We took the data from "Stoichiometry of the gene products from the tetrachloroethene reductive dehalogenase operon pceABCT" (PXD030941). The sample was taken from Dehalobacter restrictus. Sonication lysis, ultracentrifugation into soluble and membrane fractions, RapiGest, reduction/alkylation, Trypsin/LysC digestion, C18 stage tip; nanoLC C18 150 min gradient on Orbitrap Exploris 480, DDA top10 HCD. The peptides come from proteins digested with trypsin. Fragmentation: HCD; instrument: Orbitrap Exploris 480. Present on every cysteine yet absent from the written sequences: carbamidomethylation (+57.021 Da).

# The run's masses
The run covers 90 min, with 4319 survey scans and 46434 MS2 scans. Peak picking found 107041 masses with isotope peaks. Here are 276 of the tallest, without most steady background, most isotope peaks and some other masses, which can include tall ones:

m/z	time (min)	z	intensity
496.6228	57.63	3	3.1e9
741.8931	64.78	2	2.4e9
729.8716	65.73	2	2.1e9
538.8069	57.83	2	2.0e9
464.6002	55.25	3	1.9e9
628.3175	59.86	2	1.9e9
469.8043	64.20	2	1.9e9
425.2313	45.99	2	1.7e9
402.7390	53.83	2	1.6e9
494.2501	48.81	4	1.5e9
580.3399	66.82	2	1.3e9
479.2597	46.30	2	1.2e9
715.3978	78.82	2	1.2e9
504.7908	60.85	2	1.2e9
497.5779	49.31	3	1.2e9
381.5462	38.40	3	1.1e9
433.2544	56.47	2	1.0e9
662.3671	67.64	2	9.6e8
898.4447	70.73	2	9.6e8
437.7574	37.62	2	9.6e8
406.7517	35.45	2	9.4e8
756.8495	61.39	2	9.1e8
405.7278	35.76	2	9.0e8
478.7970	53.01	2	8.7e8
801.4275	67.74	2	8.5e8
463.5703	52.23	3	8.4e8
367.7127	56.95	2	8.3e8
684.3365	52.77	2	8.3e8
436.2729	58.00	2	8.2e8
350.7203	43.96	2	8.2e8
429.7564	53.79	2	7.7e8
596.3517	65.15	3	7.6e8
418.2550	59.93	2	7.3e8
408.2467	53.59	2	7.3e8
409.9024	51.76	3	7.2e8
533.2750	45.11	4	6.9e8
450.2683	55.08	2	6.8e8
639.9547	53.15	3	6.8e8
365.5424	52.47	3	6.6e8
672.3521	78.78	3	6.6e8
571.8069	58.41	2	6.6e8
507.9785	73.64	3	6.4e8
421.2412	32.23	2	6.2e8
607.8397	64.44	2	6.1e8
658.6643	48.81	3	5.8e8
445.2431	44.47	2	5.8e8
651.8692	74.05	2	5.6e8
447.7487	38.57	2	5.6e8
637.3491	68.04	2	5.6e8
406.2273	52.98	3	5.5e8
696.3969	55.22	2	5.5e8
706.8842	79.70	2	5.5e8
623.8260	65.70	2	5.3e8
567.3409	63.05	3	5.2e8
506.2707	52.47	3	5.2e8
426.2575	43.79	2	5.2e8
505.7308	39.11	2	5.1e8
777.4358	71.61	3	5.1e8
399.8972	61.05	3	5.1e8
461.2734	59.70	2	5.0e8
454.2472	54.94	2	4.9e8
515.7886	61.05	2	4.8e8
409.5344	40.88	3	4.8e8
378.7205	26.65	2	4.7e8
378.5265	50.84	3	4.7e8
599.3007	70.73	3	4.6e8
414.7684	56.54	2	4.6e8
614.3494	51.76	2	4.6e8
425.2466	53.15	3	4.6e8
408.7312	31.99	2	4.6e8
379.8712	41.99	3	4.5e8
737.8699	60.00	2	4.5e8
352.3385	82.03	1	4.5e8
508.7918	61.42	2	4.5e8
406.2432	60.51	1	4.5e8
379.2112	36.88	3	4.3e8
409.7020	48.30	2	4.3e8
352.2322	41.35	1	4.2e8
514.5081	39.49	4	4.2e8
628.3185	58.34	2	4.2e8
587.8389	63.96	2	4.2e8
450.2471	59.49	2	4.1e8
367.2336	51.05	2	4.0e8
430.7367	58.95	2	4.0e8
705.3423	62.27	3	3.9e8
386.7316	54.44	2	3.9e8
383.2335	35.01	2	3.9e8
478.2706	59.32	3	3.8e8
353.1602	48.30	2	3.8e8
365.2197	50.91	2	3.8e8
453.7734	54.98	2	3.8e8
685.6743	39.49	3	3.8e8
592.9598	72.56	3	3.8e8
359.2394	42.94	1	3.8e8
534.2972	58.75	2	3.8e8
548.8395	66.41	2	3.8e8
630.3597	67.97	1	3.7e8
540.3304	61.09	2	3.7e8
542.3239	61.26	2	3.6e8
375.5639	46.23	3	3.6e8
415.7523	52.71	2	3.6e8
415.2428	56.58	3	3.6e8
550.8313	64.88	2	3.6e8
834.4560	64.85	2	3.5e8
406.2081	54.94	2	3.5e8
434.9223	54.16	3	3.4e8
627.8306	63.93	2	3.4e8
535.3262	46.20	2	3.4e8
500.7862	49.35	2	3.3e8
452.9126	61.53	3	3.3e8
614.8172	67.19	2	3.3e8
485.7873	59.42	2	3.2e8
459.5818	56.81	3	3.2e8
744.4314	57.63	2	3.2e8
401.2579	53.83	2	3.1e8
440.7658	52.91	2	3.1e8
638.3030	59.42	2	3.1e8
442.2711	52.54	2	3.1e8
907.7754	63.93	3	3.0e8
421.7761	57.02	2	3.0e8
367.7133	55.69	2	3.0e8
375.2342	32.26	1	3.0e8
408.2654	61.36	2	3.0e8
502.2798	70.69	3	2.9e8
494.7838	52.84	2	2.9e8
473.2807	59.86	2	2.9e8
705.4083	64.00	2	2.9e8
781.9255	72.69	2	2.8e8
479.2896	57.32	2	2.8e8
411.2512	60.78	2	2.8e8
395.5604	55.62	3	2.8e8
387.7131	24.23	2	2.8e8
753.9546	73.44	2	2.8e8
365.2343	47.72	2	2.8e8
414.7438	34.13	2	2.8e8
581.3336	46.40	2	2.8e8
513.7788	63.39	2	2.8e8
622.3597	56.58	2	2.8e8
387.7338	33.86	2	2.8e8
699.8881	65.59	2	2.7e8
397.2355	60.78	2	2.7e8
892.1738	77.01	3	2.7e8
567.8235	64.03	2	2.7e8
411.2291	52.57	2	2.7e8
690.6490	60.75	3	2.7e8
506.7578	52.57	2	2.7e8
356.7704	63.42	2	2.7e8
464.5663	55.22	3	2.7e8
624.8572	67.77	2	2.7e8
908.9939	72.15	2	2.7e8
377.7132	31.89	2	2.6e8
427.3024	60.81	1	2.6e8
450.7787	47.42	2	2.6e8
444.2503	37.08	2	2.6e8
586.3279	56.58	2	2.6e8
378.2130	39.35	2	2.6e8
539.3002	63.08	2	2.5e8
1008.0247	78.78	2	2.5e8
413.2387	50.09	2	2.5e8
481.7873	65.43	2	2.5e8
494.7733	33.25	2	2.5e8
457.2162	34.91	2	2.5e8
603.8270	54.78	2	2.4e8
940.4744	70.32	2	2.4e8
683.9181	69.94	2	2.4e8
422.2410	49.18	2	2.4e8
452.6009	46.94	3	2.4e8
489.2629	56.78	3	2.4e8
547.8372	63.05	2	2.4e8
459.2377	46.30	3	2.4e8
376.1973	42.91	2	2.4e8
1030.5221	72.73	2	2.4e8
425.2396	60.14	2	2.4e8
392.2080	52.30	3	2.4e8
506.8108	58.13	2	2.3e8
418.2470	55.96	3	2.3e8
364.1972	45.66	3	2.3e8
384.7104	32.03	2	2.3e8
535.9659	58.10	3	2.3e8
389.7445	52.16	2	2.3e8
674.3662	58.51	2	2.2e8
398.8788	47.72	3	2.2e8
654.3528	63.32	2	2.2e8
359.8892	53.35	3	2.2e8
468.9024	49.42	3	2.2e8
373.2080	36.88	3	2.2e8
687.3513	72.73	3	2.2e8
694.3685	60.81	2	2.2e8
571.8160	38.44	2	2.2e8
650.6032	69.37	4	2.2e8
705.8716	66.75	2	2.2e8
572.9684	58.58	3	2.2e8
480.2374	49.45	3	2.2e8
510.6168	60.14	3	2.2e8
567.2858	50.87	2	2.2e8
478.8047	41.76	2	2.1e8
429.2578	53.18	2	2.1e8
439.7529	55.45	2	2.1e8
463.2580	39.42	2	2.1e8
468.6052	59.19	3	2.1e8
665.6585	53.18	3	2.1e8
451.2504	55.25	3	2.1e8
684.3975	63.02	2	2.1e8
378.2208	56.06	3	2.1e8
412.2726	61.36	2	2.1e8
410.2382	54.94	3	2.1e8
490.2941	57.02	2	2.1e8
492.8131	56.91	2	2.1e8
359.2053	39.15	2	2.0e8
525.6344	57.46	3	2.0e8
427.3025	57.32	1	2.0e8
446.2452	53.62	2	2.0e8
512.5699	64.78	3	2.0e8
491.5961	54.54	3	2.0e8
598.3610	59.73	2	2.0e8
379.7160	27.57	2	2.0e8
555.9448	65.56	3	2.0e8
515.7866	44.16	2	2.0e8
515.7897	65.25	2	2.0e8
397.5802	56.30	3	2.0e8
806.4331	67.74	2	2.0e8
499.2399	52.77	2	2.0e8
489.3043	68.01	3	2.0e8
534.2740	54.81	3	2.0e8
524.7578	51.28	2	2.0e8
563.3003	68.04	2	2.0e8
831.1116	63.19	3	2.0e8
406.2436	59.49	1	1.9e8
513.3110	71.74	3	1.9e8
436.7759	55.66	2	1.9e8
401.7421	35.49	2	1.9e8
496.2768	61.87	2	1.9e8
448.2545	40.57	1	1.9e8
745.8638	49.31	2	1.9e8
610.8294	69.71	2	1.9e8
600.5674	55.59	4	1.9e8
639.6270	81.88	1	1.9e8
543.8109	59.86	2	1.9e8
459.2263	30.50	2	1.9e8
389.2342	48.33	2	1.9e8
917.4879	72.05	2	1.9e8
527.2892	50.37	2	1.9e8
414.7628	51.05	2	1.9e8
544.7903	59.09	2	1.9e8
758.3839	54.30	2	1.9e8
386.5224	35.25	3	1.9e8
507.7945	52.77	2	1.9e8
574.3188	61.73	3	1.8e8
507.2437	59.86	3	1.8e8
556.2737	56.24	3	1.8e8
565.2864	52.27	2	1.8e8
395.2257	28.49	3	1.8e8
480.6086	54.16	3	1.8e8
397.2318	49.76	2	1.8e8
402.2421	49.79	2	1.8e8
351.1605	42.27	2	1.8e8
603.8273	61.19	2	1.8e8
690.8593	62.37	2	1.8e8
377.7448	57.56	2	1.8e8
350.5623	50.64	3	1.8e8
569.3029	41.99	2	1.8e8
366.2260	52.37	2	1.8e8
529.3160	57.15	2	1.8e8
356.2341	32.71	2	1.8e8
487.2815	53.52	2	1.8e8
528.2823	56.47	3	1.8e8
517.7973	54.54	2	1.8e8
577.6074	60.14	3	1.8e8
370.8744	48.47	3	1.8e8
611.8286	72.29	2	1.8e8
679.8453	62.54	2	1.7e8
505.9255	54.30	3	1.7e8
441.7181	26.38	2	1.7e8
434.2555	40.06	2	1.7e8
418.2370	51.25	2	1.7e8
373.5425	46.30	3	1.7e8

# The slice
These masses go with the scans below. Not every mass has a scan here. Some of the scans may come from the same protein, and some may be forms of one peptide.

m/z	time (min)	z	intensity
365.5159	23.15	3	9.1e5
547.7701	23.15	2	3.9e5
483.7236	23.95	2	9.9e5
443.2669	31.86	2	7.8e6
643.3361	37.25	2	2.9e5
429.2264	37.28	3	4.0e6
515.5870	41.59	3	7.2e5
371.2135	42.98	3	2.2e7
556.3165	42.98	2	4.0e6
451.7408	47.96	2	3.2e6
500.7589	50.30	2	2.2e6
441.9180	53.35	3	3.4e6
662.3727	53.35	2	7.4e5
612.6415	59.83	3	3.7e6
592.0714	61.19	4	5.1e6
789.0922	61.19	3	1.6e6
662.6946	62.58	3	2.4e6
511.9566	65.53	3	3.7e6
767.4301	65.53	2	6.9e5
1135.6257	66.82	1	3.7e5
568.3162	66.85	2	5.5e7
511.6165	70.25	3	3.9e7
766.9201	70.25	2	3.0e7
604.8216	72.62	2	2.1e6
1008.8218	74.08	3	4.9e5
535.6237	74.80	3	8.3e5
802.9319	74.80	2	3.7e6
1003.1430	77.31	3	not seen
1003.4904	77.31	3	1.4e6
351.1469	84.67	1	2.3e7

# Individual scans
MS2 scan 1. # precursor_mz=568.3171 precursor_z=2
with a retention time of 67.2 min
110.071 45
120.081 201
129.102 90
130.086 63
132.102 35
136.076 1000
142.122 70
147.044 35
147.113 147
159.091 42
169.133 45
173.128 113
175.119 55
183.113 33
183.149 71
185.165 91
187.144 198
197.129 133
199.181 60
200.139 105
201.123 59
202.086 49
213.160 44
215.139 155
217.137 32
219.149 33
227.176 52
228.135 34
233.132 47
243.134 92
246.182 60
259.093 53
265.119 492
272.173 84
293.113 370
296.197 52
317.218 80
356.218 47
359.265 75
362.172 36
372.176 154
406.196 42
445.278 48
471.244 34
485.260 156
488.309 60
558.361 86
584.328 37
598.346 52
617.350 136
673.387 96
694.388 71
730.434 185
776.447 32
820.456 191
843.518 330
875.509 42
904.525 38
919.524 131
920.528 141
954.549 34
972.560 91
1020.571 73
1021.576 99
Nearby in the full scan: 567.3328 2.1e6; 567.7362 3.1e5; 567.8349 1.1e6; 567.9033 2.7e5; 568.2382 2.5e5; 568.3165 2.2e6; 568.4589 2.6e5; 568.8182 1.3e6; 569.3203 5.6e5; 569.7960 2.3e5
Peak annotations: y1 +K at 147.113 | y2 +V at 246.182 | y3 +L at 359.265 | y4 +E at 488.309 | y5 +E at 617.350 | y6 +L at 730.434 | y7 +L at 843.518 | y8 +E at 972.560 | b2 +YE at 293.113 | b3 +L at 406.196 | y1-H2O at 129.102 | y1-NH3 at 130.086 | y8-H2O at 954.549 | a2 at 265.119 | internal LV-CO at 185.165 | internal LL-CO at 199.181 | internal LV at 213.160 | internal EL-CO at 215.139 | internal LL at 227.176 | internal EL at 243.134 | internal EE at 259.093 | internal ELL at 356.218 | internal LEE at 372.176 | internal EELV at 471.244 | internal ELLE at 485.260 | Imm-Y at 136.076
Possible peptides:
#1 YELLEELVK: 0.99
Protein: UPF0297 protein GQ588_06675 (GQ588_06675, A0A857DIP1)

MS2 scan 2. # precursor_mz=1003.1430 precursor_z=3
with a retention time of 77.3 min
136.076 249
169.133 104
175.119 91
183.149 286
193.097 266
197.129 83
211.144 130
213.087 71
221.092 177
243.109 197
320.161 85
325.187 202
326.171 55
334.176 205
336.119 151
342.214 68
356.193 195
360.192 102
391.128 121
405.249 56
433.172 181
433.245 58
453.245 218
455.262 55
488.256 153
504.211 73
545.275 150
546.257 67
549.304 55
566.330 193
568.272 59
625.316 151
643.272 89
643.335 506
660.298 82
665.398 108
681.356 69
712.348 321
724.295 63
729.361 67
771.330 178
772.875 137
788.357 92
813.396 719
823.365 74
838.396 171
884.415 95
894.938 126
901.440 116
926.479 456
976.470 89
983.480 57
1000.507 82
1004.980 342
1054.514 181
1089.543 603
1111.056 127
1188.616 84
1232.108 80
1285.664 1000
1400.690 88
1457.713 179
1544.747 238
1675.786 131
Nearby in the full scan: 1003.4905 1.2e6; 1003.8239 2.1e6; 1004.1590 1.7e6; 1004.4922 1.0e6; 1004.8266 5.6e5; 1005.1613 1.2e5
Peak annotations: -
Possible peptides: none found

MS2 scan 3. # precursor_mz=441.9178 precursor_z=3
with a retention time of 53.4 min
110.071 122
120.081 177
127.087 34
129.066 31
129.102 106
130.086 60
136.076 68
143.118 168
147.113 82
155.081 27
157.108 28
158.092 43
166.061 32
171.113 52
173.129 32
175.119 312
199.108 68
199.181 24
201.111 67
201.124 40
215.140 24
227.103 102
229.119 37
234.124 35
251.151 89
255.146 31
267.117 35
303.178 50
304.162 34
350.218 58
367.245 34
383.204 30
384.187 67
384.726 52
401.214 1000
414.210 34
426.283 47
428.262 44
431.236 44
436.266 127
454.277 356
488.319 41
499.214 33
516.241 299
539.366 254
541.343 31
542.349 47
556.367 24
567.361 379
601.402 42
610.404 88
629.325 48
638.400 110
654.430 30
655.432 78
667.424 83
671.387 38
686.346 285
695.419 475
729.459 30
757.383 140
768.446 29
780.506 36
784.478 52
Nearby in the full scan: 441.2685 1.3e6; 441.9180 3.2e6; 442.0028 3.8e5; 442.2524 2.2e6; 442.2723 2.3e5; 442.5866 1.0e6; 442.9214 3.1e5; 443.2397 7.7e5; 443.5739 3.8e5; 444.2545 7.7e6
Peak annotations: y1 +R at 175.119 | y2 +E at 304.162 | y3 +P at 401.214 | y3^2+ at 201.111 | y4 +D at 516.241 | y5 +I at 629.325 | y6 +G at 686.346 | y7 +A at 757.383 | b3 +RPL at 367.245 | b4 +S at 454.277 | b5 +I at 567.361 | b6 +A at 638.400 | b7 +G at 695.419 | y1-H2O at 157.108 | y1-NH3 at 158.092 | y3-H2O at 383.204 | y3-NH3 at 384.187 | y4-NH3 at 499.214 | b3-NH3 at 350.218 | b4-H2O at 436.266 | a4 at 426.283 | a5 at 539.366 | a6 at 610.404 | a7 at 667.424 | internal AG at 129.066 | internal GI-CO at 143.118 | internal GI at 171.113 | internal LS-CO at 173.129 | internal PE-CO at 199.108 | internal LS at 201.124 | internal PE at 227.103 | internal ID at 229.119
Possible peptides:
#1 RPLSIAGIDPER: 0.99
Protein: Dihydroorotate dehydrogenase electron transfer subunit (GQ588_11225, A0A857DLA3)

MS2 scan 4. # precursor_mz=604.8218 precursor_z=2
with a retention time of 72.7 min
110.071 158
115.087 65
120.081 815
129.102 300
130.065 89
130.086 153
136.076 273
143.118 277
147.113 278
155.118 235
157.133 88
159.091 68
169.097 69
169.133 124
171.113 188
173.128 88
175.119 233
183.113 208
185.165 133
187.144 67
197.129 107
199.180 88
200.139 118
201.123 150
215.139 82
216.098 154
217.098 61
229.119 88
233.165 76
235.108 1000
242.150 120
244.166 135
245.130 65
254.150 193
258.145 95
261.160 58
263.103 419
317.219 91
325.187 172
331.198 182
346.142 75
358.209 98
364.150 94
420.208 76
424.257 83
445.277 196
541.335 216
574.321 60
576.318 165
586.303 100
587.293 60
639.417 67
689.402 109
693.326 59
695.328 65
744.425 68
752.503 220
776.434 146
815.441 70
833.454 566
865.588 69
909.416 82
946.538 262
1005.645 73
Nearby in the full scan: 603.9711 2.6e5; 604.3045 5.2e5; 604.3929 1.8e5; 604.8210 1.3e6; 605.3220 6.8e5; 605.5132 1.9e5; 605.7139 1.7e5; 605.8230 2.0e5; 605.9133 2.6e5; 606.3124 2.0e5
Peak annotations: y1 +K at 147.113 | y3 +GI at 317.219 | y5 +GA at 445.277 | y6 +M at 576.318 | y7 +L at 689.402 | y8 +S at 776.434 | y9 +G at 833.454 | y10 +L at 946.538 | b2 +DF at 263.103 | y1-H2O at 129.102 | y1-NH3 at 130.086 | y9-H2O at 815.441 | a2 at 235.108 | internal LG-CO at 143.118 | internal LG at 171.113 | internal SL-CO at 173.128 | internal SL-H2O at 183.113 | internal SL at 201.123 | internal FL-CO at 233.165 | internal AGI at 242.150 | internal LM at 245.130 | internal LGS at 258.145 | internal FL at 261.160 | Imm-F at 120.081
Possible peptides:
#1 DFLGSLMGAGIK: 0.99
Protein: RNA-binding protein (GQ588_08100, A0A857DH11)

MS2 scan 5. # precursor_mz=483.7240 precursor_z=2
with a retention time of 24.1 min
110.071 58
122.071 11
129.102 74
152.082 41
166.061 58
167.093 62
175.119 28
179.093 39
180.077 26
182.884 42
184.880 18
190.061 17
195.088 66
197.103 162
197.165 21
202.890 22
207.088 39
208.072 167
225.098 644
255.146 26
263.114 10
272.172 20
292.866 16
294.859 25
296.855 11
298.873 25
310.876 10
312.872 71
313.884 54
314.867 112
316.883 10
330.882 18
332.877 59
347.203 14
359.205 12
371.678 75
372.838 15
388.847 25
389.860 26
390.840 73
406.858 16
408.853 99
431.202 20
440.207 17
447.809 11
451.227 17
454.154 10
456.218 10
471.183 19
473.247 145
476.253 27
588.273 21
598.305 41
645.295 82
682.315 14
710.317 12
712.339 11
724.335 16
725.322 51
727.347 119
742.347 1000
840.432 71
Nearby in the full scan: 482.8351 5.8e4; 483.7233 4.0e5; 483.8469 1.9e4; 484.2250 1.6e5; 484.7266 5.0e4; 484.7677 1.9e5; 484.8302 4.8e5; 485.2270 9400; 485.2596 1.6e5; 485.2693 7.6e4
Peak annotations: y1 +R at 175.119 | y2 +P at 272.172 | y3 +S at 359.205 | y4 +N at 473.247 | y5 +D at 588.273 | y6 +G at 645.295 | y7 +P at 742.347 | y7^2+ at 371.678 | y8^2+ +H at 440.207 | b2 +SH at 225.098 | y2-NH3 at 255.146 | y4-NH3 at 456.218 | y7-H2O at 724.335 | y7-NH3 at 725.322 | y8-H2O^2+ at 431.202 | b2-H2O at 207.088 | a2 at 197.103 | internal PGDNS at 471.183 | Imm-H at 110.071
Possible peptides:
#1 SHPGDNSPR: 0.99
Protein: UPF0297 protein GQ588_06675 (GQ588_06675, A0A857DIP1)

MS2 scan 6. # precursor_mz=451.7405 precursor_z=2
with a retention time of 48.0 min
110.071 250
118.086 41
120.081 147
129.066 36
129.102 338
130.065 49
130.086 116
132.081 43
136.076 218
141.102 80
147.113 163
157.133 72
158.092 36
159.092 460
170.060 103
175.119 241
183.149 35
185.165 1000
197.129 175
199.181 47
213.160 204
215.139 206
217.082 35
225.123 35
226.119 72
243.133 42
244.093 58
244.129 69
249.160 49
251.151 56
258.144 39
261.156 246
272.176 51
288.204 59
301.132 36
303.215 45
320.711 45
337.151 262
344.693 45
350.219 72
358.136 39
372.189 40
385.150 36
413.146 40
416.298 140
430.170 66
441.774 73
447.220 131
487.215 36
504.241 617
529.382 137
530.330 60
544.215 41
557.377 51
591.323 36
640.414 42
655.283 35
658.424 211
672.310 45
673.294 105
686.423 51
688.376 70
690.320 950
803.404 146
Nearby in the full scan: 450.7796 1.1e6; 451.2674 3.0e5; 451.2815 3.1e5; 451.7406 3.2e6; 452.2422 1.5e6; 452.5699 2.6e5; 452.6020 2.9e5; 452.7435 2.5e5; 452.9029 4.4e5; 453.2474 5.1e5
Peak annotations: y1 +K at 147.113 | y2 +N at 261.156 | y4 +GE at 447.220 | y5 +G at 504.241 | y6 +W at 690.320 | y7 +L at 803.404 | b2 +VL at 213.160 | y1-H2O at 129.102 | y1-NH3 at 130.086 | y2-NH3 at 244.129 | y3-H2O at 372.189 | y5-NH3 at 487.215 | y6-H2O at 672.310 | y6-NH3 at 673.294 | y6-NH3^2+ at 337.151 | a2 at 185.165 | internal EN at 244.093 | internal WGG at 301.132 | internal GGEN at 358.136 | internal WGGE at 430.170 | Imm-W at 159.092
Possible peptides:
#1 VLWGGENK: 0.99
Protein: Dihydroorotate dehydrogenase electron transfer subunit (GQ588_11225, A0A857DLA3)

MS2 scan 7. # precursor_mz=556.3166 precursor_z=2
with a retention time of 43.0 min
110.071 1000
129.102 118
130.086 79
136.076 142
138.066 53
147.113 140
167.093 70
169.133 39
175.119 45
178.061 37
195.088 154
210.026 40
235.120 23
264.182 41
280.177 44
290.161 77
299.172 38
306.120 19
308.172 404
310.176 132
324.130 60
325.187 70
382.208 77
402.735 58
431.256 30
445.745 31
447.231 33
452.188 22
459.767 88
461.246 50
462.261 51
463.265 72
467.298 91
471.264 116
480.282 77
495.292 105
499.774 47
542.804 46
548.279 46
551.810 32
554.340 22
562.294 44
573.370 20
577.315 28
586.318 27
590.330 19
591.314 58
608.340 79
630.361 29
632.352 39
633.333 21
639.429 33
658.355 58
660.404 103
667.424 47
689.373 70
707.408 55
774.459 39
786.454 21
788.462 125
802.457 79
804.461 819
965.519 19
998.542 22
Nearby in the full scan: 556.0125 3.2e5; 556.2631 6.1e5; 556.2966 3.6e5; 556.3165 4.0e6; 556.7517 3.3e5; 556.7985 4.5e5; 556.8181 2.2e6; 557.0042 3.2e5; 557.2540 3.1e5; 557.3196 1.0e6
Peak annotations: y1 +K at 147.113 | y2 +Y at 310.176 | y4 +GL at 480.282 | y5 +Q at 608.340 | y6 +V at 707.408 | y7 +P at 804.461 | y7^2+ at 402.735 | y8^2+ +H at 471.264 | y9 +G at 998.542 | y9^2+ at 499.774 | b3 +IGH at 308.172 | b6 +PVQ at 632.352 | b7 +G at 689.373 | b8 +L at 802.457 | b9 +Y at 965.519 | y1-H2O at 129.102 | y1-NH3 at 130.086 | y5-NH3 at 591.314 | b3-H2O at 290.161 | a3 at 280.177 | a8 at 774.459 | internal GH-CO at 167.093 | internal GH at 195.088 | internal HP at 235.120 | internal QGL at 299.172 | internal PVQ at 325.187 | internal PVQG at 382.208 | internal PVQGL at 495.292 | internal PVQGLY at 658.355 | Imm-H at 110.071 | Imm-Y at 136.076
Possible peptides:
#1 IGHPVQGLYK: 0.99
Protein: Dihydroorotate dehydrogenase electron transfer subunit (GQ588_11225, A0A857DLA3)
Further peaks fit a co-eluting peptide: DAHQSLLATR/2 at m/z 556.30, with y1 at 175.119 | b3 at 324.130 | b4 at 452.188 | y5 at 573.370 | y6 at 660.404 | y7 at 788.462

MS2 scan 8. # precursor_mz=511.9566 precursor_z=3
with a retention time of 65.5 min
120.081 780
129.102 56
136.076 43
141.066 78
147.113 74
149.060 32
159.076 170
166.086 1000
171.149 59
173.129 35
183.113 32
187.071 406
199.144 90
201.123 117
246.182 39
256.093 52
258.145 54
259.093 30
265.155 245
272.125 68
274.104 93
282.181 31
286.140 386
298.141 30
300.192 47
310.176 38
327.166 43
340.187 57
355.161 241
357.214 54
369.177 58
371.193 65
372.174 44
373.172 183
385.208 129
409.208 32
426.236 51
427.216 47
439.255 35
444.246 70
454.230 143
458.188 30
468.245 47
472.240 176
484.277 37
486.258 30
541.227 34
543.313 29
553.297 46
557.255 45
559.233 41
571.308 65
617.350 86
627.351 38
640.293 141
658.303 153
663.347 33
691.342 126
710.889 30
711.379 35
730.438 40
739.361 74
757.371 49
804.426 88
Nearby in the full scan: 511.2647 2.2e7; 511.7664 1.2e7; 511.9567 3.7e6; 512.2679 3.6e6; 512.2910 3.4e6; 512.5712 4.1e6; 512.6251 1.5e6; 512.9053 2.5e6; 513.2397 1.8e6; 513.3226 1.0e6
Compared with scan 1, this peptide measures about 398.23 Da heavier. Recurring here: scan 1's y1, y2, y5 and y6. Moved by the same mass: that scan's b2 to 691.342 (b5 here), b3 to 804.426 (b6 here).
Peak annotations: y1 +K at 147.113 | y2 +V at 246.182 | y5 +EEL at 617.350 | y6 +L at 730.438 | y11^2+ at 710.889 | b5 at 691.342 | b6 +L at 804.426 | y1-H2O at 129.102 | a5 at 663.347 | Imm-Y at 136.076
Possible peptides:
#1 LERYELLEELVK: 0.90
Protein: UPF0297 protein GQ588_06675 (GQ588_06675, A0A857DIP1)

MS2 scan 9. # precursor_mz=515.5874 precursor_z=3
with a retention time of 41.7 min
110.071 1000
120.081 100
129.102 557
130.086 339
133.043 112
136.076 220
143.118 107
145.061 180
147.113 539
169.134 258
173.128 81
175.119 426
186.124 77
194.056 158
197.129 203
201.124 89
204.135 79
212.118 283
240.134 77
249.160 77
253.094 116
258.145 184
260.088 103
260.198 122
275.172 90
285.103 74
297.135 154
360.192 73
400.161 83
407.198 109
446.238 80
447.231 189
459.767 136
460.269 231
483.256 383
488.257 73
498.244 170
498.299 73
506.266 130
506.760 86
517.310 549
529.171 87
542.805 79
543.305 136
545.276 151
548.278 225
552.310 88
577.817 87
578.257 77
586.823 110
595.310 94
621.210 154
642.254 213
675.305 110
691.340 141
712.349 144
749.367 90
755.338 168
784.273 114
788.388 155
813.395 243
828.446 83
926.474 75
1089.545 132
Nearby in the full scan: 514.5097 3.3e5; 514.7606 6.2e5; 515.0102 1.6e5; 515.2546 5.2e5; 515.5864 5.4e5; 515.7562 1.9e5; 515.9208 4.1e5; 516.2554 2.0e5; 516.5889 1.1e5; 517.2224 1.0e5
Peak annotations: y1 +R at 175.119 | y4 +NQA at 488.257 | y6 +SH at 712.349 | y7 +T at 813.395 | y7^2+ at 407.198 | y8 +I at 926.474 | y9 +Y at 1089.545 | y9^2+ at 545.276 | b2 +SG at 145.061 | b3 +D at 260.088 | internal PVY at 360.192 | Imm-H at 110.071 | Imm-Y at 136.076
Possible peptides:
#1 SGDPVYITSHNQAR: 0.99
Protein: UPF0297 protein GQ588_06675 (GQ588_06675, A0A857DIP1)

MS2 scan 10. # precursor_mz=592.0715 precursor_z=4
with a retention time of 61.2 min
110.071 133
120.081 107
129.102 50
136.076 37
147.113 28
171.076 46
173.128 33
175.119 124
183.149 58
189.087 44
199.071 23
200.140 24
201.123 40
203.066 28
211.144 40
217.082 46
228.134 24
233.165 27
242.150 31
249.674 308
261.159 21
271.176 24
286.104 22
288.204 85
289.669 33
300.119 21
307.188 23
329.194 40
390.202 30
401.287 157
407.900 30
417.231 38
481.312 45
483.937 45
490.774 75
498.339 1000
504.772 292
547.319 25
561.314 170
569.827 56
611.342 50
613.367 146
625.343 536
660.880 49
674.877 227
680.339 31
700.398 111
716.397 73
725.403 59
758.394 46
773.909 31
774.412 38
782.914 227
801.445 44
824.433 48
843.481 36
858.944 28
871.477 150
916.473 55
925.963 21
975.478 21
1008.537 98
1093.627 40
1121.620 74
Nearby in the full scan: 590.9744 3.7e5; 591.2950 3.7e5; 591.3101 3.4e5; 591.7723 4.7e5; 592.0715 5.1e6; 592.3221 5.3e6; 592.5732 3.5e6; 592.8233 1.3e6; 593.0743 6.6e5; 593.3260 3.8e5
Peak annotations: y1 +R at 175.119 | y2 +L at 288.204 | y3 +L at 401.287 | y4 +P at 498.339 | y4^2+ at 249.674 | y5 +D at 613.367 | y5^2+ at 307.188 | y6 +S at 700.398 | y7 +T at 801.445 | y8 +D at 916.473 | b3 +TAR at 329.194 | b7 at 758.394 | b8 +L at 871.477 | b9 +H at 1008.537 | b9^2+ at 504.772 | b10 +I at 1121.620 | b10^2+ at 561.314 | b11^2+ +Q at 625.343 | b11^3+ at 417.231 | b12^2+ +V at 674.877 | b13^2+ +T at 725.403 | b13^3+ at 483.937 | b14^2+ +D at 782.914 | y2-NH3 at 271.176 | y4-NH3 at 481.312 | b13-H2O^2+ at 716.397 | b14-H2O^2+ at 773.909 | b15-H2O^2+ at 824.433 | b17-NH3^2+ at 925.963 | a8 at 843.481 | a10 at 1093.627 | internal TS-H2O at 171.076 | internal VT-CO at 173.128 | internal PL-CO at 183.149 | internal TS at 189.087 | internal TD-H2O at 199.071 | internal QV-CO at 200.140 | internal VT at 201.123 | internal SD at 203.066 | internal PL at 211.144 | internal TD at 217.082 | internal QV at 228.134 | internal FL-CO at 233.165 | internal IQ at 242.150 | internal FL at 261.159 | internal SDP at 300.119 | Imm-H at 110.071 | Imm-F at 120.081 | b14-H2O^2+ M+1 at 774.412
Possible peptides:
#1 TARPGQFLHIQVTDTSDPLLR: 0.99
Protein: Dihydroorotate dehydrogenase electron transfer subunit (GQ588_11225, A0A857DLA3)

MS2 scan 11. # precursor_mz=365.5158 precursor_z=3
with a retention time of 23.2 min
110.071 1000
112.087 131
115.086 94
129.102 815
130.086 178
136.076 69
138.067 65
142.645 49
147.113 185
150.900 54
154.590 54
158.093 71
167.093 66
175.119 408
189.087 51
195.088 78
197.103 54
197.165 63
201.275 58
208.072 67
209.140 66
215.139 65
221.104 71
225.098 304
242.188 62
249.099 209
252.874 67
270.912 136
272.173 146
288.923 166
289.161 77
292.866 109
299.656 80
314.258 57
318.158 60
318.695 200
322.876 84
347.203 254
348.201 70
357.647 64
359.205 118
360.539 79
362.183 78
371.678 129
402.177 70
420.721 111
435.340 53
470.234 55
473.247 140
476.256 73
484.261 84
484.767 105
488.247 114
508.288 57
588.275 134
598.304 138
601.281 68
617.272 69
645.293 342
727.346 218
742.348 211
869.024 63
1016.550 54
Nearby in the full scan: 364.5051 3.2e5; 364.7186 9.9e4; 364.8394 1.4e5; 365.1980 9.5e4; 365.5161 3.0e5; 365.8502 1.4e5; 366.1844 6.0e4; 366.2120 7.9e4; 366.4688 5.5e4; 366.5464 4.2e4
Against scan 5, the neutral mass is about 128.09 Da heavier. Recurring here: scan 5's y1, y2, y3, y4, y5, y6, y7 and y7^2+.
Peak annotations: y1 +R at 175.119 | y2 +P at 272.173 | y3 +S at 359.205 | y4 +N at 473.247 | y5 +D at 588.275 | y6 +G at 645.293 | y7 +P at 742.348 | y7^2+ at 371.678 | y1-NH3 at 158.093 | Imm-H at 110.071 | Imm-R-NH3 at 112.087
Possible peptides:
#1 KSHPGDNSPR: 0.99
Protein: UPF0297 protein GQ588_06675 (GQ588_06675, A0A857DIP1)

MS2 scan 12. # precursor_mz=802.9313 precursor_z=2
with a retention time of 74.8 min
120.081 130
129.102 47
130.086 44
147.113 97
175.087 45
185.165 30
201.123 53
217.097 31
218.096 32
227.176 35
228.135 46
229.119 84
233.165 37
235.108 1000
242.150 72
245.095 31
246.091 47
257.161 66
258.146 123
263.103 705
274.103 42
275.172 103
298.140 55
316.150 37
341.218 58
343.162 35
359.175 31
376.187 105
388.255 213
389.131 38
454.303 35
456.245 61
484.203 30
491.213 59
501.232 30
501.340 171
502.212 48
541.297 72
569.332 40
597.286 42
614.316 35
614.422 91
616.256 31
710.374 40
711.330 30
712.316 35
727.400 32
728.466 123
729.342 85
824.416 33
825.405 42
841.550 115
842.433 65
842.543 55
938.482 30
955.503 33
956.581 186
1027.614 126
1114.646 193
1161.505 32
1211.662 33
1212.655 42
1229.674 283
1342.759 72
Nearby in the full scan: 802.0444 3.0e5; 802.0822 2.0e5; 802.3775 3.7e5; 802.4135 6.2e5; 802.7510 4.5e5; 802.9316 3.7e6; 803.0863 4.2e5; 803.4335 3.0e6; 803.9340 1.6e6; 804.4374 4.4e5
Peak annotations: y1 +K at 147.113 | y2 +Q at 275.172 | y3 +L at 388.255 | y4 +L at 501.340 | y5 +L at 614.422 | y6 +N at 728.466 | y7 +L at 841.550 | y8 +D at 956.581 | y9 +A at 1027.614 | y10 +S at 1114.646 | y11 +D at 1229.674 | y12 +L at 1342.759 | b2 +DF at 263.103 | b3 +L at 376.187 | b4 +D at 491.213 | y1-H2O at 129.102 | y1-NH3 at 130.086 | y2-H2O at 257.161 | y2-NH3 at 258.146 | y11-H2O at 1211.662 | y11-NH3 at 1212.655 | b2-H2O at 245.095 | a2 at 235.108 | internal LD-CO at 201.123 | internal LL at 227.176 | internal LN at 228.135 | internal LD at 229.119 | internal LQ at 242.150 | internal DSA at 274.103 | internal LDS-H2O at 298.140 | internal LDS at 316.150 | internal LNL at 341.218 | internal DLN at 343.162 | internal DSAD at 389.131 | internal LNLL at 454.303 | internal DLNL at 456.245 | Imm-F at 120.081
Possible peptides:
#1 DFLDSADLNLLLQK: 0.99
Protein: Dihydroorotate dehydrogenase electron transfer subunit (GQ588_11225, A0A857DLA3)

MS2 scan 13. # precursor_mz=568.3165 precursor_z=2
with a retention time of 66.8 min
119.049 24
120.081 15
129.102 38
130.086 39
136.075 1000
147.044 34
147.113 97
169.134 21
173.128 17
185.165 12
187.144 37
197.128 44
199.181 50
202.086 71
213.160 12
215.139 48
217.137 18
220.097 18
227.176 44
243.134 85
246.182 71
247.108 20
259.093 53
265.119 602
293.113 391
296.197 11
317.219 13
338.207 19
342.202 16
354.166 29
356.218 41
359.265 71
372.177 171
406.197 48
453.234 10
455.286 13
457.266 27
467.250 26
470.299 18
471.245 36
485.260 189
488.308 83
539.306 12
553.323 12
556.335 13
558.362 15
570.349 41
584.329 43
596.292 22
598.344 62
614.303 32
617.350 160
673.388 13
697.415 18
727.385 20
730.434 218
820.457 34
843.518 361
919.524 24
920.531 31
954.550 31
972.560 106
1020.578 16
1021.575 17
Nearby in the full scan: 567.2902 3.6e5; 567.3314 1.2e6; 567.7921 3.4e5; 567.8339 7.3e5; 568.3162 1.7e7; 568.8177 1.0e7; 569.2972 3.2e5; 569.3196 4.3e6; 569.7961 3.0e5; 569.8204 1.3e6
Same precursor as scan 1 and at about the same time. The peaks in common include scan 1's y1, y2, y3, y4, y5, y6, y7 and y8.
Peak annotations: y1 +K at 147.113 | y2 +V at 246.182 | y3 +L at 359.265 | y4 +E at 488.308 | y5 +E at 617.350 | y6 +L at 730.434 | y7 +L at 843.518 | y8 +E at 972.560 | b2 +YE at 293.113 | b3 +L at 406.197 | y1-H2O at 129.102 | y1-NH3 at 130.086 | y4-H2O at 470.299 | y8-H2O at 954.550 | a2 at 265.119 | internal LV-CO at 185.165 | internal LL-CO at 199.181 | internal LV at 213.160 | internal EL-CO at 215.139 | internal LL at 227.176 | internal EL at 243.134 | internal EE at 259.093 | internal ELL-H2O at 338.207 | internal ELV at 342.202 | internal LEE-H2O at 354.166 | internal ELL at 356.218 | internal LEE at 372.177 | internal EELV at 471.245 | internal ELLE at 485.260 | Imm-Y at 136.075
Possible peptides:
#1 YELLEELVK: 0.99
Protein: UPF0297 protein GQ588_06675 (GQ588_06675, A0A857DIP1)

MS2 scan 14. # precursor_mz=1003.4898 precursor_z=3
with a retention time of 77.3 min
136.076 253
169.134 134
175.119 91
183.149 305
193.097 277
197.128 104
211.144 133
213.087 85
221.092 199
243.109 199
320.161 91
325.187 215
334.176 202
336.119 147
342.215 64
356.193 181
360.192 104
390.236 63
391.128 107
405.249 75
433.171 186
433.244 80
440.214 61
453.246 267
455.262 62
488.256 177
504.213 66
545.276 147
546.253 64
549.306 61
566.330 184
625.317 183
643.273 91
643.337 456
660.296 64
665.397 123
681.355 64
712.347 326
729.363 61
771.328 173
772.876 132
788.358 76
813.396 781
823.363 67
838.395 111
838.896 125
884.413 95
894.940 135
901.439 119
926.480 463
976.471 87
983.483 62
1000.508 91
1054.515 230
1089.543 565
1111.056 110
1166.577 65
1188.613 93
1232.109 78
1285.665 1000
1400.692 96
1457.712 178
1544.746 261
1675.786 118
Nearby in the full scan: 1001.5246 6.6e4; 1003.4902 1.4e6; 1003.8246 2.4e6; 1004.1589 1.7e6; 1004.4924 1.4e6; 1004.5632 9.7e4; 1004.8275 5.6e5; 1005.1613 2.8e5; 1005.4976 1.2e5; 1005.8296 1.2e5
Relative to scan 9, the neutral mass is about 1463.71 Da heavier. Recurring here: scan 9's y1, y4, y6, y7, y8, y9 and y9^2+.
Peak annotations: y1 +R at 175.119 | y4 +NQA at 488.256 | y5 +H at 625.317 | y6 +S at 712.347 | y7 +T at 813.396 | y8 +I at 926.480 | y9 +Y at 1089.543 | y9^2+ at 545.276 | y10 +V at 1188.613 | y11 +P at 1285.665 | y11^2+ at 643.337 | y12 +D at 1400.692 | y13 +G at 1457.712 | y13^2+ at 729.363 | y14 +S at 1544.746 | y14^2+ at 772.876 | y15 +M at 1675.786 | y15^2+ at 838.395 | y16^2+ +L at 894.940 | y17^2+ +Y at 976.471 | y19^2+ +VG at 1054.515 | y20^2+ +L at 1111.056 | y22^2+ +NQ at 1232.109 | b2 +GY at 221.092 | b3 +D at 336.119 | b4 +P at 433.171 | b5 +I at 546.253 | b6 +N at 660.296 | b7 +Q at 788.358 | b8 +L at 901.439 | b9 +V at 1000.508 | y21-NH3^2+ at 1166.577 | b6-NH3 at 643.273 | b7-NH3 at 771.328 | b8-NH3 at 884.413 | b9-NH3 at 983.483 | a2 at 193.097 | internal PV-CO at 169.134 | internal PI-CO at 183.149 | internal PV at 197.128 | internal PI at 211.144 | internal DP at 213.087 | internal NQ at 243.109 | internal VGY at 320.161 | internal PIN at 325.187 | internal GYL at 334.176 | internal INQ at 356.193 | internal PVY at 360.192 | internal MSGD at 391.128 | internal LVGY at 433.244 | internal DPIN at 440.214 | internal PINQ at 453.246 | internal NQLV at 455.262 | internal PINQL at 566.330 | internal PINQLV at 665.397 | Imm-Y at 136.076 | y15^2+ M+1 at 838.896
Possible peptides:
#1 GYDPINQLVGYLMSGDPVYITSHNQAR: 0.99
Protein: UPF0297 protein GQ588_06675 (GQ588_06675, A0A857DIP1)

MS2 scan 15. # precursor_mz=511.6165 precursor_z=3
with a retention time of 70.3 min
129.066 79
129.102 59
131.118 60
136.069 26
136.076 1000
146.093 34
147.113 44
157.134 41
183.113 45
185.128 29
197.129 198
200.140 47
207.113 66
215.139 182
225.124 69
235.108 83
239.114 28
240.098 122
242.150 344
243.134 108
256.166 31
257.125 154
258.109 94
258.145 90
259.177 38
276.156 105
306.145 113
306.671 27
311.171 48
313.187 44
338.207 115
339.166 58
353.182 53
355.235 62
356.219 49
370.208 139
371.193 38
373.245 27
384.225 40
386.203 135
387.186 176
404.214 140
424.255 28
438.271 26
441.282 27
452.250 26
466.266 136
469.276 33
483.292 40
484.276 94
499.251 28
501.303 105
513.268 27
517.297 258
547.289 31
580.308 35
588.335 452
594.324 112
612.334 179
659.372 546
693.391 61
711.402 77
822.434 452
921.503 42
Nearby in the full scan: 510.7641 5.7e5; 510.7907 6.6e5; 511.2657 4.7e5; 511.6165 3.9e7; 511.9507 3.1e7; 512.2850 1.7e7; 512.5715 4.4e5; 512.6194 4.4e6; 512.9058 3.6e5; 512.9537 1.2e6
Peak annotations: y1 +K at 147.113 | y2 +E at 276.156 | y3 +Q at 404.214 | y4 +L at 517.297 | y5 +A at 588.335 | y6 +A at 659.372 | y7 +Y at 822.434 | y8 +V at 921.503 | b2 +EI at 243.134 | b3 +L at 356.219 | b4 +Q at 484.276 | b5 +Q at 612.334 | b6 +V at 711.402 | y1-H2O at 129.102 | y2-H2O at 258.145 | y3-H2O at 386.203 | y3-NH3 at 387.186 | y8-H2O^2+ at 452.250 | y10-H2O^2+ at 580.308 | b2-H2O at 225.124 | b3-H2O at 338.207 | b4-H2O at 466.266 | b5-H2O at 594.324 | b6-H2O at 693.391 | a2 at 215.139 | internal AL-CO at 157.134 | internal AL at 185.128 | internal YA-CO at 207.113 | internal YA at 235.108 | internal QE-H2O at 240.098 | internal LQ at 242.150 | internal AAL at 256.166 | internal QQ at 257.125 | internal QE at 258.109 | internal YAA at 306.145 | internal ALQ at 313.187 | internal LQE-H2O at 353.182 | internal ILQ at 355.235 | internal LQQ at 370.208 | internal LQE at 371.193 | internal AALQ at 384.225 | internal LQQV at 469.276 | internal ILQQ at 483.292 | Imm-Y at 136.076
Possible peptides:
#1 EILQQVYAALQEK: 0.99
Protein: UPF0297 protein GQ588_06675 (GQ588_06675, A0A857DIP1)

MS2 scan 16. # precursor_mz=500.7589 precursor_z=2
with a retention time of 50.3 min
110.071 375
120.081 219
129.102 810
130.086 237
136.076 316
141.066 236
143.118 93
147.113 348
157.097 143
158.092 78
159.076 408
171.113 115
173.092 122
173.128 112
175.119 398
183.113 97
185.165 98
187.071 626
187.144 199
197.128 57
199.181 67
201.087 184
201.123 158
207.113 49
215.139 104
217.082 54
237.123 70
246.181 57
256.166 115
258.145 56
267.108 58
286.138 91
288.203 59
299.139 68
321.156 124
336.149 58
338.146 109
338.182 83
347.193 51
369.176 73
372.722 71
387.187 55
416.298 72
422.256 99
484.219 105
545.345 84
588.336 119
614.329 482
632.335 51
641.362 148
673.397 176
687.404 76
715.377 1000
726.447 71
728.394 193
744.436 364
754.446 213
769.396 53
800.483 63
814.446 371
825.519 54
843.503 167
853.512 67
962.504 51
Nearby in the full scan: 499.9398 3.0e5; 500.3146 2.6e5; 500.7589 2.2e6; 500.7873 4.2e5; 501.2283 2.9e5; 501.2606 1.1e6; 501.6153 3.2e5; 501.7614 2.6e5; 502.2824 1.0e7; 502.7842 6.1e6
Peak annotations: y1 +R at 175.119 | y2 +Y at 338.182 | y4 +IY at 614.329 | y5 +T at 715.377 | y6 +V at 814.446 | b2 +GE at 187.071 | b3 +V at 286.138 | b4 +T at 387.187 | y1-NH3 at 158.092 | y2-NH3 at 321.156 | y3-NH3 at 484.219 | b4-H2O at 369.176 | a2 at 159.076 | a3 at 258.145 | Imm-Y at 136.076
Possible peptides:
#1 GEVTIYYR: 0.80
Protein: Dihydroorotate dehydrogenase electron transfer subunit (GQ588_11225, A0A857DLA3), if the peptide is right
Further peaks fit a co-eluting peptide: AELVAAVAEK/2 at m/z 500.79, with y1 at 147.113 | b2 at 201.087 | y3 at 347.193 | y6 at 588.336 | y7 at 687.404 | y8 at 800.483

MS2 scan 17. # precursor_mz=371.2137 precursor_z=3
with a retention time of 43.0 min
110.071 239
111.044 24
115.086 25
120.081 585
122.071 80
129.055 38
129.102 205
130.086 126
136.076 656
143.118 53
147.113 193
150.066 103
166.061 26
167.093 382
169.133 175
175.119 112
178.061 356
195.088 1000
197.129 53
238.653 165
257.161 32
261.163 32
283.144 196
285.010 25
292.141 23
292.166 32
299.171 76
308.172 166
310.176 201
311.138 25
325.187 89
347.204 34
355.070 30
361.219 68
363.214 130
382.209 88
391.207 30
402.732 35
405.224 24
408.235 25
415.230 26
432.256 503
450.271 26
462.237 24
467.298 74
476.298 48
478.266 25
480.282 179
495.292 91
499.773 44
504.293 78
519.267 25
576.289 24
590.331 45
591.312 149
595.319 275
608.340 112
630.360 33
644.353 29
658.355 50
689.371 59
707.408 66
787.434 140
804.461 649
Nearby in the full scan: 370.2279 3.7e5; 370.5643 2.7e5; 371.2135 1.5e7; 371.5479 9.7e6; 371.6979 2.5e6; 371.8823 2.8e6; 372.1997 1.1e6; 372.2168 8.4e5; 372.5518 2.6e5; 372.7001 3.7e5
Same neutral mass as scan 7, in a different charge state and at about the same time. Shared peaks include scan 7's y1, y2, y4, y5, y6, y7, y7^2+ and y9^2+.
Peak annotations: y1 +K at 147.113 | y2 +Y at 310.176 | y4 +GL at 480.282 | y5 +Q at 608.340 | y6 +V at 707.408 | y7 +P at 804.461 | y7^2+ at 402.732 | y9^2+ +GH at 499.773 | b3 +IGH at 308.172 | b4 +P at 405.224 | b5 +V at 504.293 | b7 +QG at 689.371 | y1-H2O at 129.102 | y1-NH3 at 130.086 | y2-H2O at 292.166 | y5-NH3 at 591.312 | y7-NH3 at 787.434 | a2 at 143.118 | a5 at 476.298 | internal GHP at 292.141 | internal QGL at 299.171 | internal PVQ at 325.187 | internal PVQG at 382.209 | internal GHPV at 391.207 | internal QGLY at 462.237 | internal PVQGL at 495.292 | internal PVQGLY at 658.355 | Imm-H at 110.071 | Imm-Y at 136.076
Possible peptides:
#1 IGHPVQGLYK: 0.99
Protein: Dihydroorotate dehydrogenase electron transfer subunit (GQ588_11225, A0A857DLA3)

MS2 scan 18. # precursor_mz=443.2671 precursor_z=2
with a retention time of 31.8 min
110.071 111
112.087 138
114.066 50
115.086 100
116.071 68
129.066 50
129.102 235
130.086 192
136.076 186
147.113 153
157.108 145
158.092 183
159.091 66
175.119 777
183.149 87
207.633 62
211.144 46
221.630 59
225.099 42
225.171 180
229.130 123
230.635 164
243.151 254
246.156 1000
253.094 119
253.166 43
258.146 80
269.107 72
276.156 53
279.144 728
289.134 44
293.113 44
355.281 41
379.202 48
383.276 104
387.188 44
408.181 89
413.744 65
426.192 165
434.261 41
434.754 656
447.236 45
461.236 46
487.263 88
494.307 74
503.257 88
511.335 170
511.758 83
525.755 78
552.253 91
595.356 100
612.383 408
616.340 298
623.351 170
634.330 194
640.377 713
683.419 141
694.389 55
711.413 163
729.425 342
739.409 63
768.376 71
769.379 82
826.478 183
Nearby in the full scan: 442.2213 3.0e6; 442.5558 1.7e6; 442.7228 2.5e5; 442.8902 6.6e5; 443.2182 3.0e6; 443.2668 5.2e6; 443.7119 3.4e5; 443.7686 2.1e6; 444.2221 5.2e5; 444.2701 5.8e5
Peak annotations: y1 +R at 175.119 | y2 +A at 246.156 | y4 +QE at 503.257 | y5 +I at 616.340 | y6 +I at 729.425 | b3 +RII at 383.276 | b4 +Q at 511.335 | b5 +E at 640.377 | b6 +A at 711.413 | y1-H2O at 157.108 | y1-NH3 at 158.092 | y2-NH3 at 229.130 | b2-NH3 at 253.166 | b4-NH3 at 494.307 | b5-NH3 at 623.351 | b6-NH3 at 694.389 | a3 at 355.281 | a5 at 612.383 | a6 at 683.419 | prec-H2O^2+ at 434.261 | prec-NH3^2+ at 434.754 | Imm-R-NH3 at 112.087
Possible peptides:
#1 RIIQEAR: 0.70
#2 RLIQEAR: 0.30
Mass alone cannot separate the I and L versions.

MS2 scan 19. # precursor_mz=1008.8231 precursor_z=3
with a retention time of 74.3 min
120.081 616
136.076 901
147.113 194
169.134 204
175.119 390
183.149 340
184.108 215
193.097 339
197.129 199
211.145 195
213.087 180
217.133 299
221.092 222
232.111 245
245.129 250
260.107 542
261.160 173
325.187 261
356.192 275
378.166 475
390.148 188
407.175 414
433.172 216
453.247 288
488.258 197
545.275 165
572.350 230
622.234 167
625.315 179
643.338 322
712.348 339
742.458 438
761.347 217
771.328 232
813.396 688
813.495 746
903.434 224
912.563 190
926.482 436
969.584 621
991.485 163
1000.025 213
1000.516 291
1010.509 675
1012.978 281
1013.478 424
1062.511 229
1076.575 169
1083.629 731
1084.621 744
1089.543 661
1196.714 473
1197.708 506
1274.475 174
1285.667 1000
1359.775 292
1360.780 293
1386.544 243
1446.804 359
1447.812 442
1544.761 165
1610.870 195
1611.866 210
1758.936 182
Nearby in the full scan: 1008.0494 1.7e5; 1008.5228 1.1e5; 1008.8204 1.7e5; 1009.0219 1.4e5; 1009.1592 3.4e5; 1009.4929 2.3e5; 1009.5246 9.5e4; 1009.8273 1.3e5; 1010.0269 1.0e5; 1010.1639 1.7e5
Against scan 14, the neutral mass is about 16.00 Da heavier. Shared peaks include scan 14's y5, y6, y7, y8, y9, y9^2+, y11 and y11^2+. Shifted by that mass, divided by the ion's charge: scan 14's y19^2+ to 1062.511.
Peak annotations: y1 +R at 175.119 | y4 +NQA at 488.258 | y5 +H at 625.315 | y6 +S at 712.348 | y7 +T at 813.396 | y8 +I at 926.482 | y9 +Y at 1089.543 | y9^2+ at 545.275 | y11 +PV at 1285.667 | y11^2+ at 643.338 | y18^2+ at 1012.978 | y19^2+ +V at 1062.511 | b2 +GY at 221.092 | b4 +DP at 433.172 | b9 at 1000.516 | b7-NH3 at 771.328 | a2 at 193.097 | internal PIN at 325.187 | internal INQ at 356.192 | internal PINQ at 453.247 | Imm-Y at 136.076 | y18^2+ M+1 at 1013.478
Possible peptides:
#1 GYDPINQLVGYLM[Oxidation]SGDPVYITSHNQAR: 0.99
Protein: UPF0297 protein GQ588_06675 (GQ588_06675, A0A857DIP1)

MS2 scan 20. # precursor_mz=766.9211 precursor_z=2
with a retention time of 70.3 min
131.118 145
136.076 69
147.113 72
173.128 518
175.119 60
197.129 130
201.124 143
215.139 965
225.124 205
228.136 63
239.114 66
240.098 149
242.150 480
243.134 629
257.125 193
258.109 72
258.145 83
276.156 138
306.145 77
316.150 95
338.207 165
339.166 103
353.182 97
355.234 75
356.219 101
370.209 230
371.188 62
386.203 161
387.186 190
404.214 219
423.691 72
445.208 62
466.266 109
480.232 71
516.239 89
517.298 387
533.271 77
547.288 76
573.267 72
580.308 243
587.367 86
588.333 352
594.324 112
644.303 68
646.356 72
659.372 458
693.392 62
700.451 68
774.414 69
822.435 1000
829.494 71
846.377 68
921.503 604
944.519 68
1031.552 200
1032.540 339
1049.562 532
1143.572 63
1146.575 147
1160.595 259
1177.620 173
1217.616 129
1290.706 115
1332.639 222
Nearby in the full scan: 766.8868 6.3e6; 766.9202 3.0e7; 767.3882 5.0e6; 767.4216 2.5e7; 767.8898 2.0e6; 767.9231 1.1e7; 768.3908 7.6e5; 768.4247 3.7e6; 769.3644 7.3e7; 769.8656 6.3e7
The same neutral mass as scan 15, in a different charge state and at about the same time. Recurring here: scan 15's y1, y2, y3, y4, y5, y6, y7 and y8.
Peak annotations: y1 +K at 147.113 | y2 +E at 276.156 | y3 +Q at 404.214 | y4 +L at 517.298 | y5 +A at 588.333 | y6 +A at 659.372 | y7 +Y at 822.435 | y8 +V at 921.503 | y9 +Q at 1049.562 | y10 +Q at 1177.620 | y11 +L at 1290.706 | b2 +EI at 243.134 | b3 +L at 356.219 | y2-H2O at 258.145 | y3-H2O at 386.203 | y3-NH3 at 387.186 | y9-H2O at 1031.552 | y9-NH3 at 1032.540 | y10-NH3 at 1160.595 | y10-H2O^2+ at 580.308 | b2-H2O at 225.124 | b3-H2O at 338.207 | b4-H2O at 466.266 | b5-H2O at 594.324 | b6-H2O at 693.392 | a2 at 215.139 | internal QV at 228.136 | internal QE-H2O at 240.098 | internal LQ at 242.150 | internal QQ at 257.125 | internal QE at 258.109 | internal YAA at 306.145 | internal ILQ at 355.234 | internal LQQ at 370.209 | Imm-Y at 136.076
Possible peptides:
#1 EILQQVYAALQEK: 0.99
Protein: UPF0297 protein GQ588_06675 (GQ588_06675, A0A857DIP1)

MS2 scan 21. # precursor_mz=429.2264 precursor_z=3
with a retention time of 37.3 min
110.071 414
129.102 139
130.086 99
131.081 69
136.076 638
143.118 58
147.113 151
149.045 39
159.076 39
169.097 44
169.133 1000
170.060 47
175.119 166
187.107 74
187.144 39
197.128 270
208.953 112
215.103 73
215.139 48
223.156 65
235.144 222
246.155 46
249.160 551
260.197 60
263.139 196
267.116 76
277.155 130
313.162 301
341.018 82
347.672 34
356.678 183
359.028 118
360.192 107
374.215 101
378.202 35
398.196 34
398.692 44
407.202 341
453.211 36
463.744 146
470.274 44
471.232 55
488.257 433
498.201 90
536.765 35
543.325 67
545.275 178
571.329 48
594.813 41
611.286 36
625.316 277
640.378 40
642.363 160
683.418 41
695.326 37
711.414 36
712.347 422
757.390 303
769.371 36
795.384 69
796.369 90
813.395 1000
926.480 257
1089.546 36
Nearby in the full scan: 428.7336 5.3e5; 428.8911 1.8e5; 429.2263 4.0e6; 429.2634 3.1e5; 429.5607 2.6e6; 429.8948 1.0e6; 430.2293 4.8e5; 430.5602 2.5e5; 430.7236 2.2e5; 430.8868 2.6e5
Against scan 9, this peptide measures about 259.08 Da lighter. Shared peaks include that scan's y1, y4, y6, y7, y7^2+, y8, y9 and y9^2+.
Peak annotations: y1 +R at 175.119 | y2 +A at 246.155 | y3 +Q at 374.215 | y4 +N at 488.257 | y5 +H at 625.316 | y5^2+ at 313.162 | y6 +S at 712.347 | y6^2+ at 356.678 | y7 +T at 813.395 | y7^2+ at 407.202 | y8 +I at 926.480 | y8^2+ at 463.744 | y9 +Y at 1089.546 | y9^2+ at 545.275 | y10^2+ +V at 594.813 | b2 +PV at 197.128 | b3 +Y at 360.192 | y4-NH3 at 471.232 | y6-NH3 at 695.326 | y6-H2O^2+ at 347.672 | y7-H2O at 795.384 | y7-NH3 at 796.369 | y7-H2O^2+ at 398.196 | y7-NH3^2+ at 398.692 | y9-NH3^2+ at 536.765 | a2 at 169.133 | internal IT-CO at 187.144 | internal IT at 215.139 | internal VY-CO at 235.144 | internal YI-CO at 249.160 | internal VY at 263.139 | internal YI at 277.155 | internal YIT at 378.202 | Imm-H at 110.071 | Imm-Y at 136.076
Possible peptides:
#1 PVYITSHNQAR: 0.99
Protein: UPF0297 protein GQ588_06675 (GQ588_06675, A0A857DIP1)

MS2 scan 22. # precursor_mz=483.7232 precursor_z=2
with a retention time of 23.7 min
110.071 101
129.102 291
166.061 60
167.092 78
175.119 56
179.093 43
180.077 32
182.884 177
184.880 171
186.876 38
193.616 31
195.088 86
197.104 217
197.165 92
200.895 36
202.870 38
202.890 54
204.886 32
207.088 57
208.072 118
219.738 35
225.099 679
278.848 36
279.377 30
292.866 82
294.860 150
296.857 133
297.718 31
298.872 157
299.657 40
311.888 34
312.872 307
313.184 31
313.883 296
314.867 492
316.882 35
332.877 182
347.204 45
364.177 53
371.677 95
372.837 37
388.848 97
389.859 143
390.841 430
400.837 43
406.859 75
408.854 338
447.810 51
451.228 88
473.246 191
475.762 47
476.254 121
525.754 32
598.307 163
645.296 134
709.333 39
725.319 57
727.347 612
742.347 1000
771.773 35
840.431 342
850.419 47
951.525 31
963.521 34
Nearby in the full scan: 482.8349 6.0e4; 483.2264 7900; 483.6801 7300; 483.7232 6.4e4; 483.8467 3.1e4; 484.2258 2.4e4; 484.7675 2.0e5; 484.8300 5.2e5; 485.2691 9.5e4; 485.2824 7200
The same precursor as scan 5 and at about the same time. Recurring here: scan 5's b2, y1, y4, y6, y7 and y7^2+.
Peak annotations: y1 +R at 175.119 | y4 +NSP at 473.246 | y6 +GD at 645.296 | y7 +P at 742.347 | y7^2+ at 371.677 | b2 +SH at 225.099 | y7-NH3 at 725.319 | b2-H2O at 207.088 | a2 at 197.104 | Imm-H at 110.071
Possible peptides:
#1 SHPGDNSPR: 0.95
Protein: UPF0297 protein GQ588_06675 (GQ588_06675, A0A857DIP1)

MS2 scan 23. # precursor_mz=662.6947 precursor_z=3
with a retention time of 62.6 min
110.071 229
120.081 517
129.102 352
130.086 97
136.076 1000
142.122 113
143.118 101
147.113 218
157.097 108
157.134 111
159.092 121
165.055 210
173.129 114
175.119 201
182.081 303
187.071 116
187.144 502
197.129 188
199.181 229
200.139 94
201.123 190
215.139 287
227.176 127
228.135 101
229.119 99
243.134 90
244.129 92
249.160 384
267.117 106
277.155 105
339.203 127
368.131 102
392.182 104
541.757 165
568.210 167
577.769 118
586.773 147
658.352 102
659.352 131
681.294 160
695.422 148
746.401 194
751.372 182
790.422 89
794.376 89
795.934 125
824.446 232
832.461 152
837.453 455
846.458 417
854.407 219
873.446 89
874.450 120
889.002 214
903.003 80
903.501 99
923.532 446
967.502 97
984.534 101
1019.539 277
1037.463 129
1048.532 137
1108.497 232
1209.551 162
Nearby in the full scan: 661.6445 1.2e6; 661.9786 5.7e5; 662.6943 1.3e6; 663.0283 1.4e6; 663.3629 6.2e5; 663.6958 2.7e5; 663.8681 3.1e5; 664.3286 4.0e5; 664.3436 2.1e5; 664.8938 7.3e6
Peak annotations: y1 +Y at 182.081 | y7 at 837.453 | b7 at 695.422 | b9 +ID at 923.532 | b14^2+ at 746.401 | b15^2+ +V at 795.934 | b16^2+ +T at 846.458 | b17^2+ +I at 903.003 | y2-H2O at 277.155 | b3-H2O^2+ at 175.119 | Imm-Y at 136.076 | b17^2+ M+1 at 903.501
Possible peptides:
#1 RPLSIAGIDPERGEVTIY: 0.90
Protein: Dihydroorotate dehydrogenase electron transfer subunit (GQ588_11225, A0A857DLA3)

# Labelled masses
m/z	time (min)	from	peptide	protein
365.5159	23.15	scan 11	KSHPGDNSPR	UPF0297 protein GQ588_06675 (A0A857DIP1)
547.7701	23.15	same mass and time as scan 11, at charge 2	KSHPGDNSPR	UPF0297 protein GQ588_06675 (A0A857DIP1)
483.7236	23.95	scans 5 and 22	SHPGDNSPR	UPF0297 protein GQ588_06675 (A0A857DIP1)
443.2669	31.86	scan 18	RIIQEAR (I or L uncertain)	-
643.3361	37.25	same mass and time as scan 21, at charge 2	PVYITSHNQAR	UPF0297 protein GQ588_06675 (A0A857DIP1)
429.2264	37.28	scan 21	PVYITSHNQAR	UPF0297 protein GQ588_06675 (A0A857DIP1)
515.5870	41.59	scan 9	SGDPVYITSHNQAR	UPF0297 protein GQ588_06675 (A0A857DIP1)
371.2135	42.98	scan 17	IGHPVQGLYK	Dihydroorotate dehydrogenase electron transfer subunit (A0A857DLA3)
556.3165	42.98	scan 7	IGHPVQGLYK	Dihydroorotate dehydrogenase electron transfer subunit (A0A857DLA3)
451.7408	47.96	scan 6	VLWGGENK	Dihydroorotate dehydrogenase electron transfer subunit (A0A857DLA3)
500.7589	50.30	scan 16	GEVTIYYR (uncertain)	Dihydroorotate dehydrogenase electron transfer subunit (A0A857DLA3), if the peptide is right
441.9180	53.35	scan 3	RPLSIAGIDPER	Dihydroorotate dehydrogenase electron transfer subunit (A0A857DLA3)
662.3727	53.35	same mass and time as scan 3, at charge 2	RPLSIAGIDPER	Dihydroorotate dehydrogenase electron transfer subunit (A0A857DLA3)
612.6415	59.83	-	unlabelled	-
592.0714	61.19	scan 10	TARPGQFLHIQVTDTSDPLLR	Dihydroorotate dehydrogenase electron transfer subunit (A0A857DLA3)
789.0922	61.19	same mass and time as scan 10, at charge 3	TARPGQFLHIQVTDTSDPLLR	Dihydroorotate dehydrogenase electron transfer subunit (A0A857DLA3)
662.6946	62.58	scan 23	RPLSIAGIDPERGEVTIY	Dihydroorotate dehydrogenase electron transfer subunit (A0A857DLA3)
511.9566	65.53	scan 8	LERYELLEELVK	UPF0297 protein GQ588_06675 (A0A857DIP1)
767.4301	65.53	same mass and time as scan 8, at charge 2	LERYELLEELVK	UPF0297 protein GQ588_06675 (A0A857DIP1)
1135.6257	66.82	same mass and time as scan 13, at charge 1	YELLEELVK	UPF0297 protein GQ588_06675 (A0A857DIP1)
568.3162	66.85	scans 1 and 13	YELLEELVK	UPF0297 protein GQ588_06675 (A0A857DIP1)
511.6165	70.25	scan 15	EILQQVYAALQEK	UPF0297 protein GQ588_06675 (A0A857DIP1)
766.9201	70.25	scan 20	EILQQVYAALQEK	UPF0297 protein GQ588_06675 (A0A857DIP1)
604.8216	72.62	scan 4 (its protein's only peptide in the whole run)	DFLGSLMGAGIK	RNA-binding protein (A0A857DH11) (rests on one peptide)
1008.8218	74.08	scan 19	GYDPINQLVGYLM[Oxidation]SGDPVYITSHNQAR	UPF0297 protein GQ588_06675 (A0A857DIP1)
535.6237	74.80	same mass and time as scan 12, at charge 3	DFLDSADLNLLLQK	Dihydroorotate dehydrogenase electron transfer subunit (A0A857DLA3)
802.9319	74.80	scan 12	DFLDSADLNLLLQK	Dihydroorotate dehydrogenase electron transfer subunit (A0A857DLA3)
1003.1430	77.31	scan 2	unlabelled	-
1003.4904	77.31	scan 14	GYDPINQLVGYLMSGDPVYITSHNQAR	UPF0297 protein GQ588_06675 (A0A857DIP1)
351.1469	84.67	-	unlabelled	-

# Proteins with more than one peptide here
- Scans 1, 5, 8, 9, 11, 13, 14, 15, 19, 20, 21 and 22: 8 peptides of UPF0297 protein GQ588_06675 (GQ588_06675, A0A857DIP1). These scans cover residues 11-60 and 66-77 of its 83 residues.
- Scans 3, 6, 7, 10, 12, 17 and 23: 6 peptides of Dihydroorotate dehydrogenase electron transfer subunit (GQ588_11225, A0A857DLA3). These scans cover residues 13-22, 32-70 and 136-157 of its 275 residues. Scan 16 may belong here too.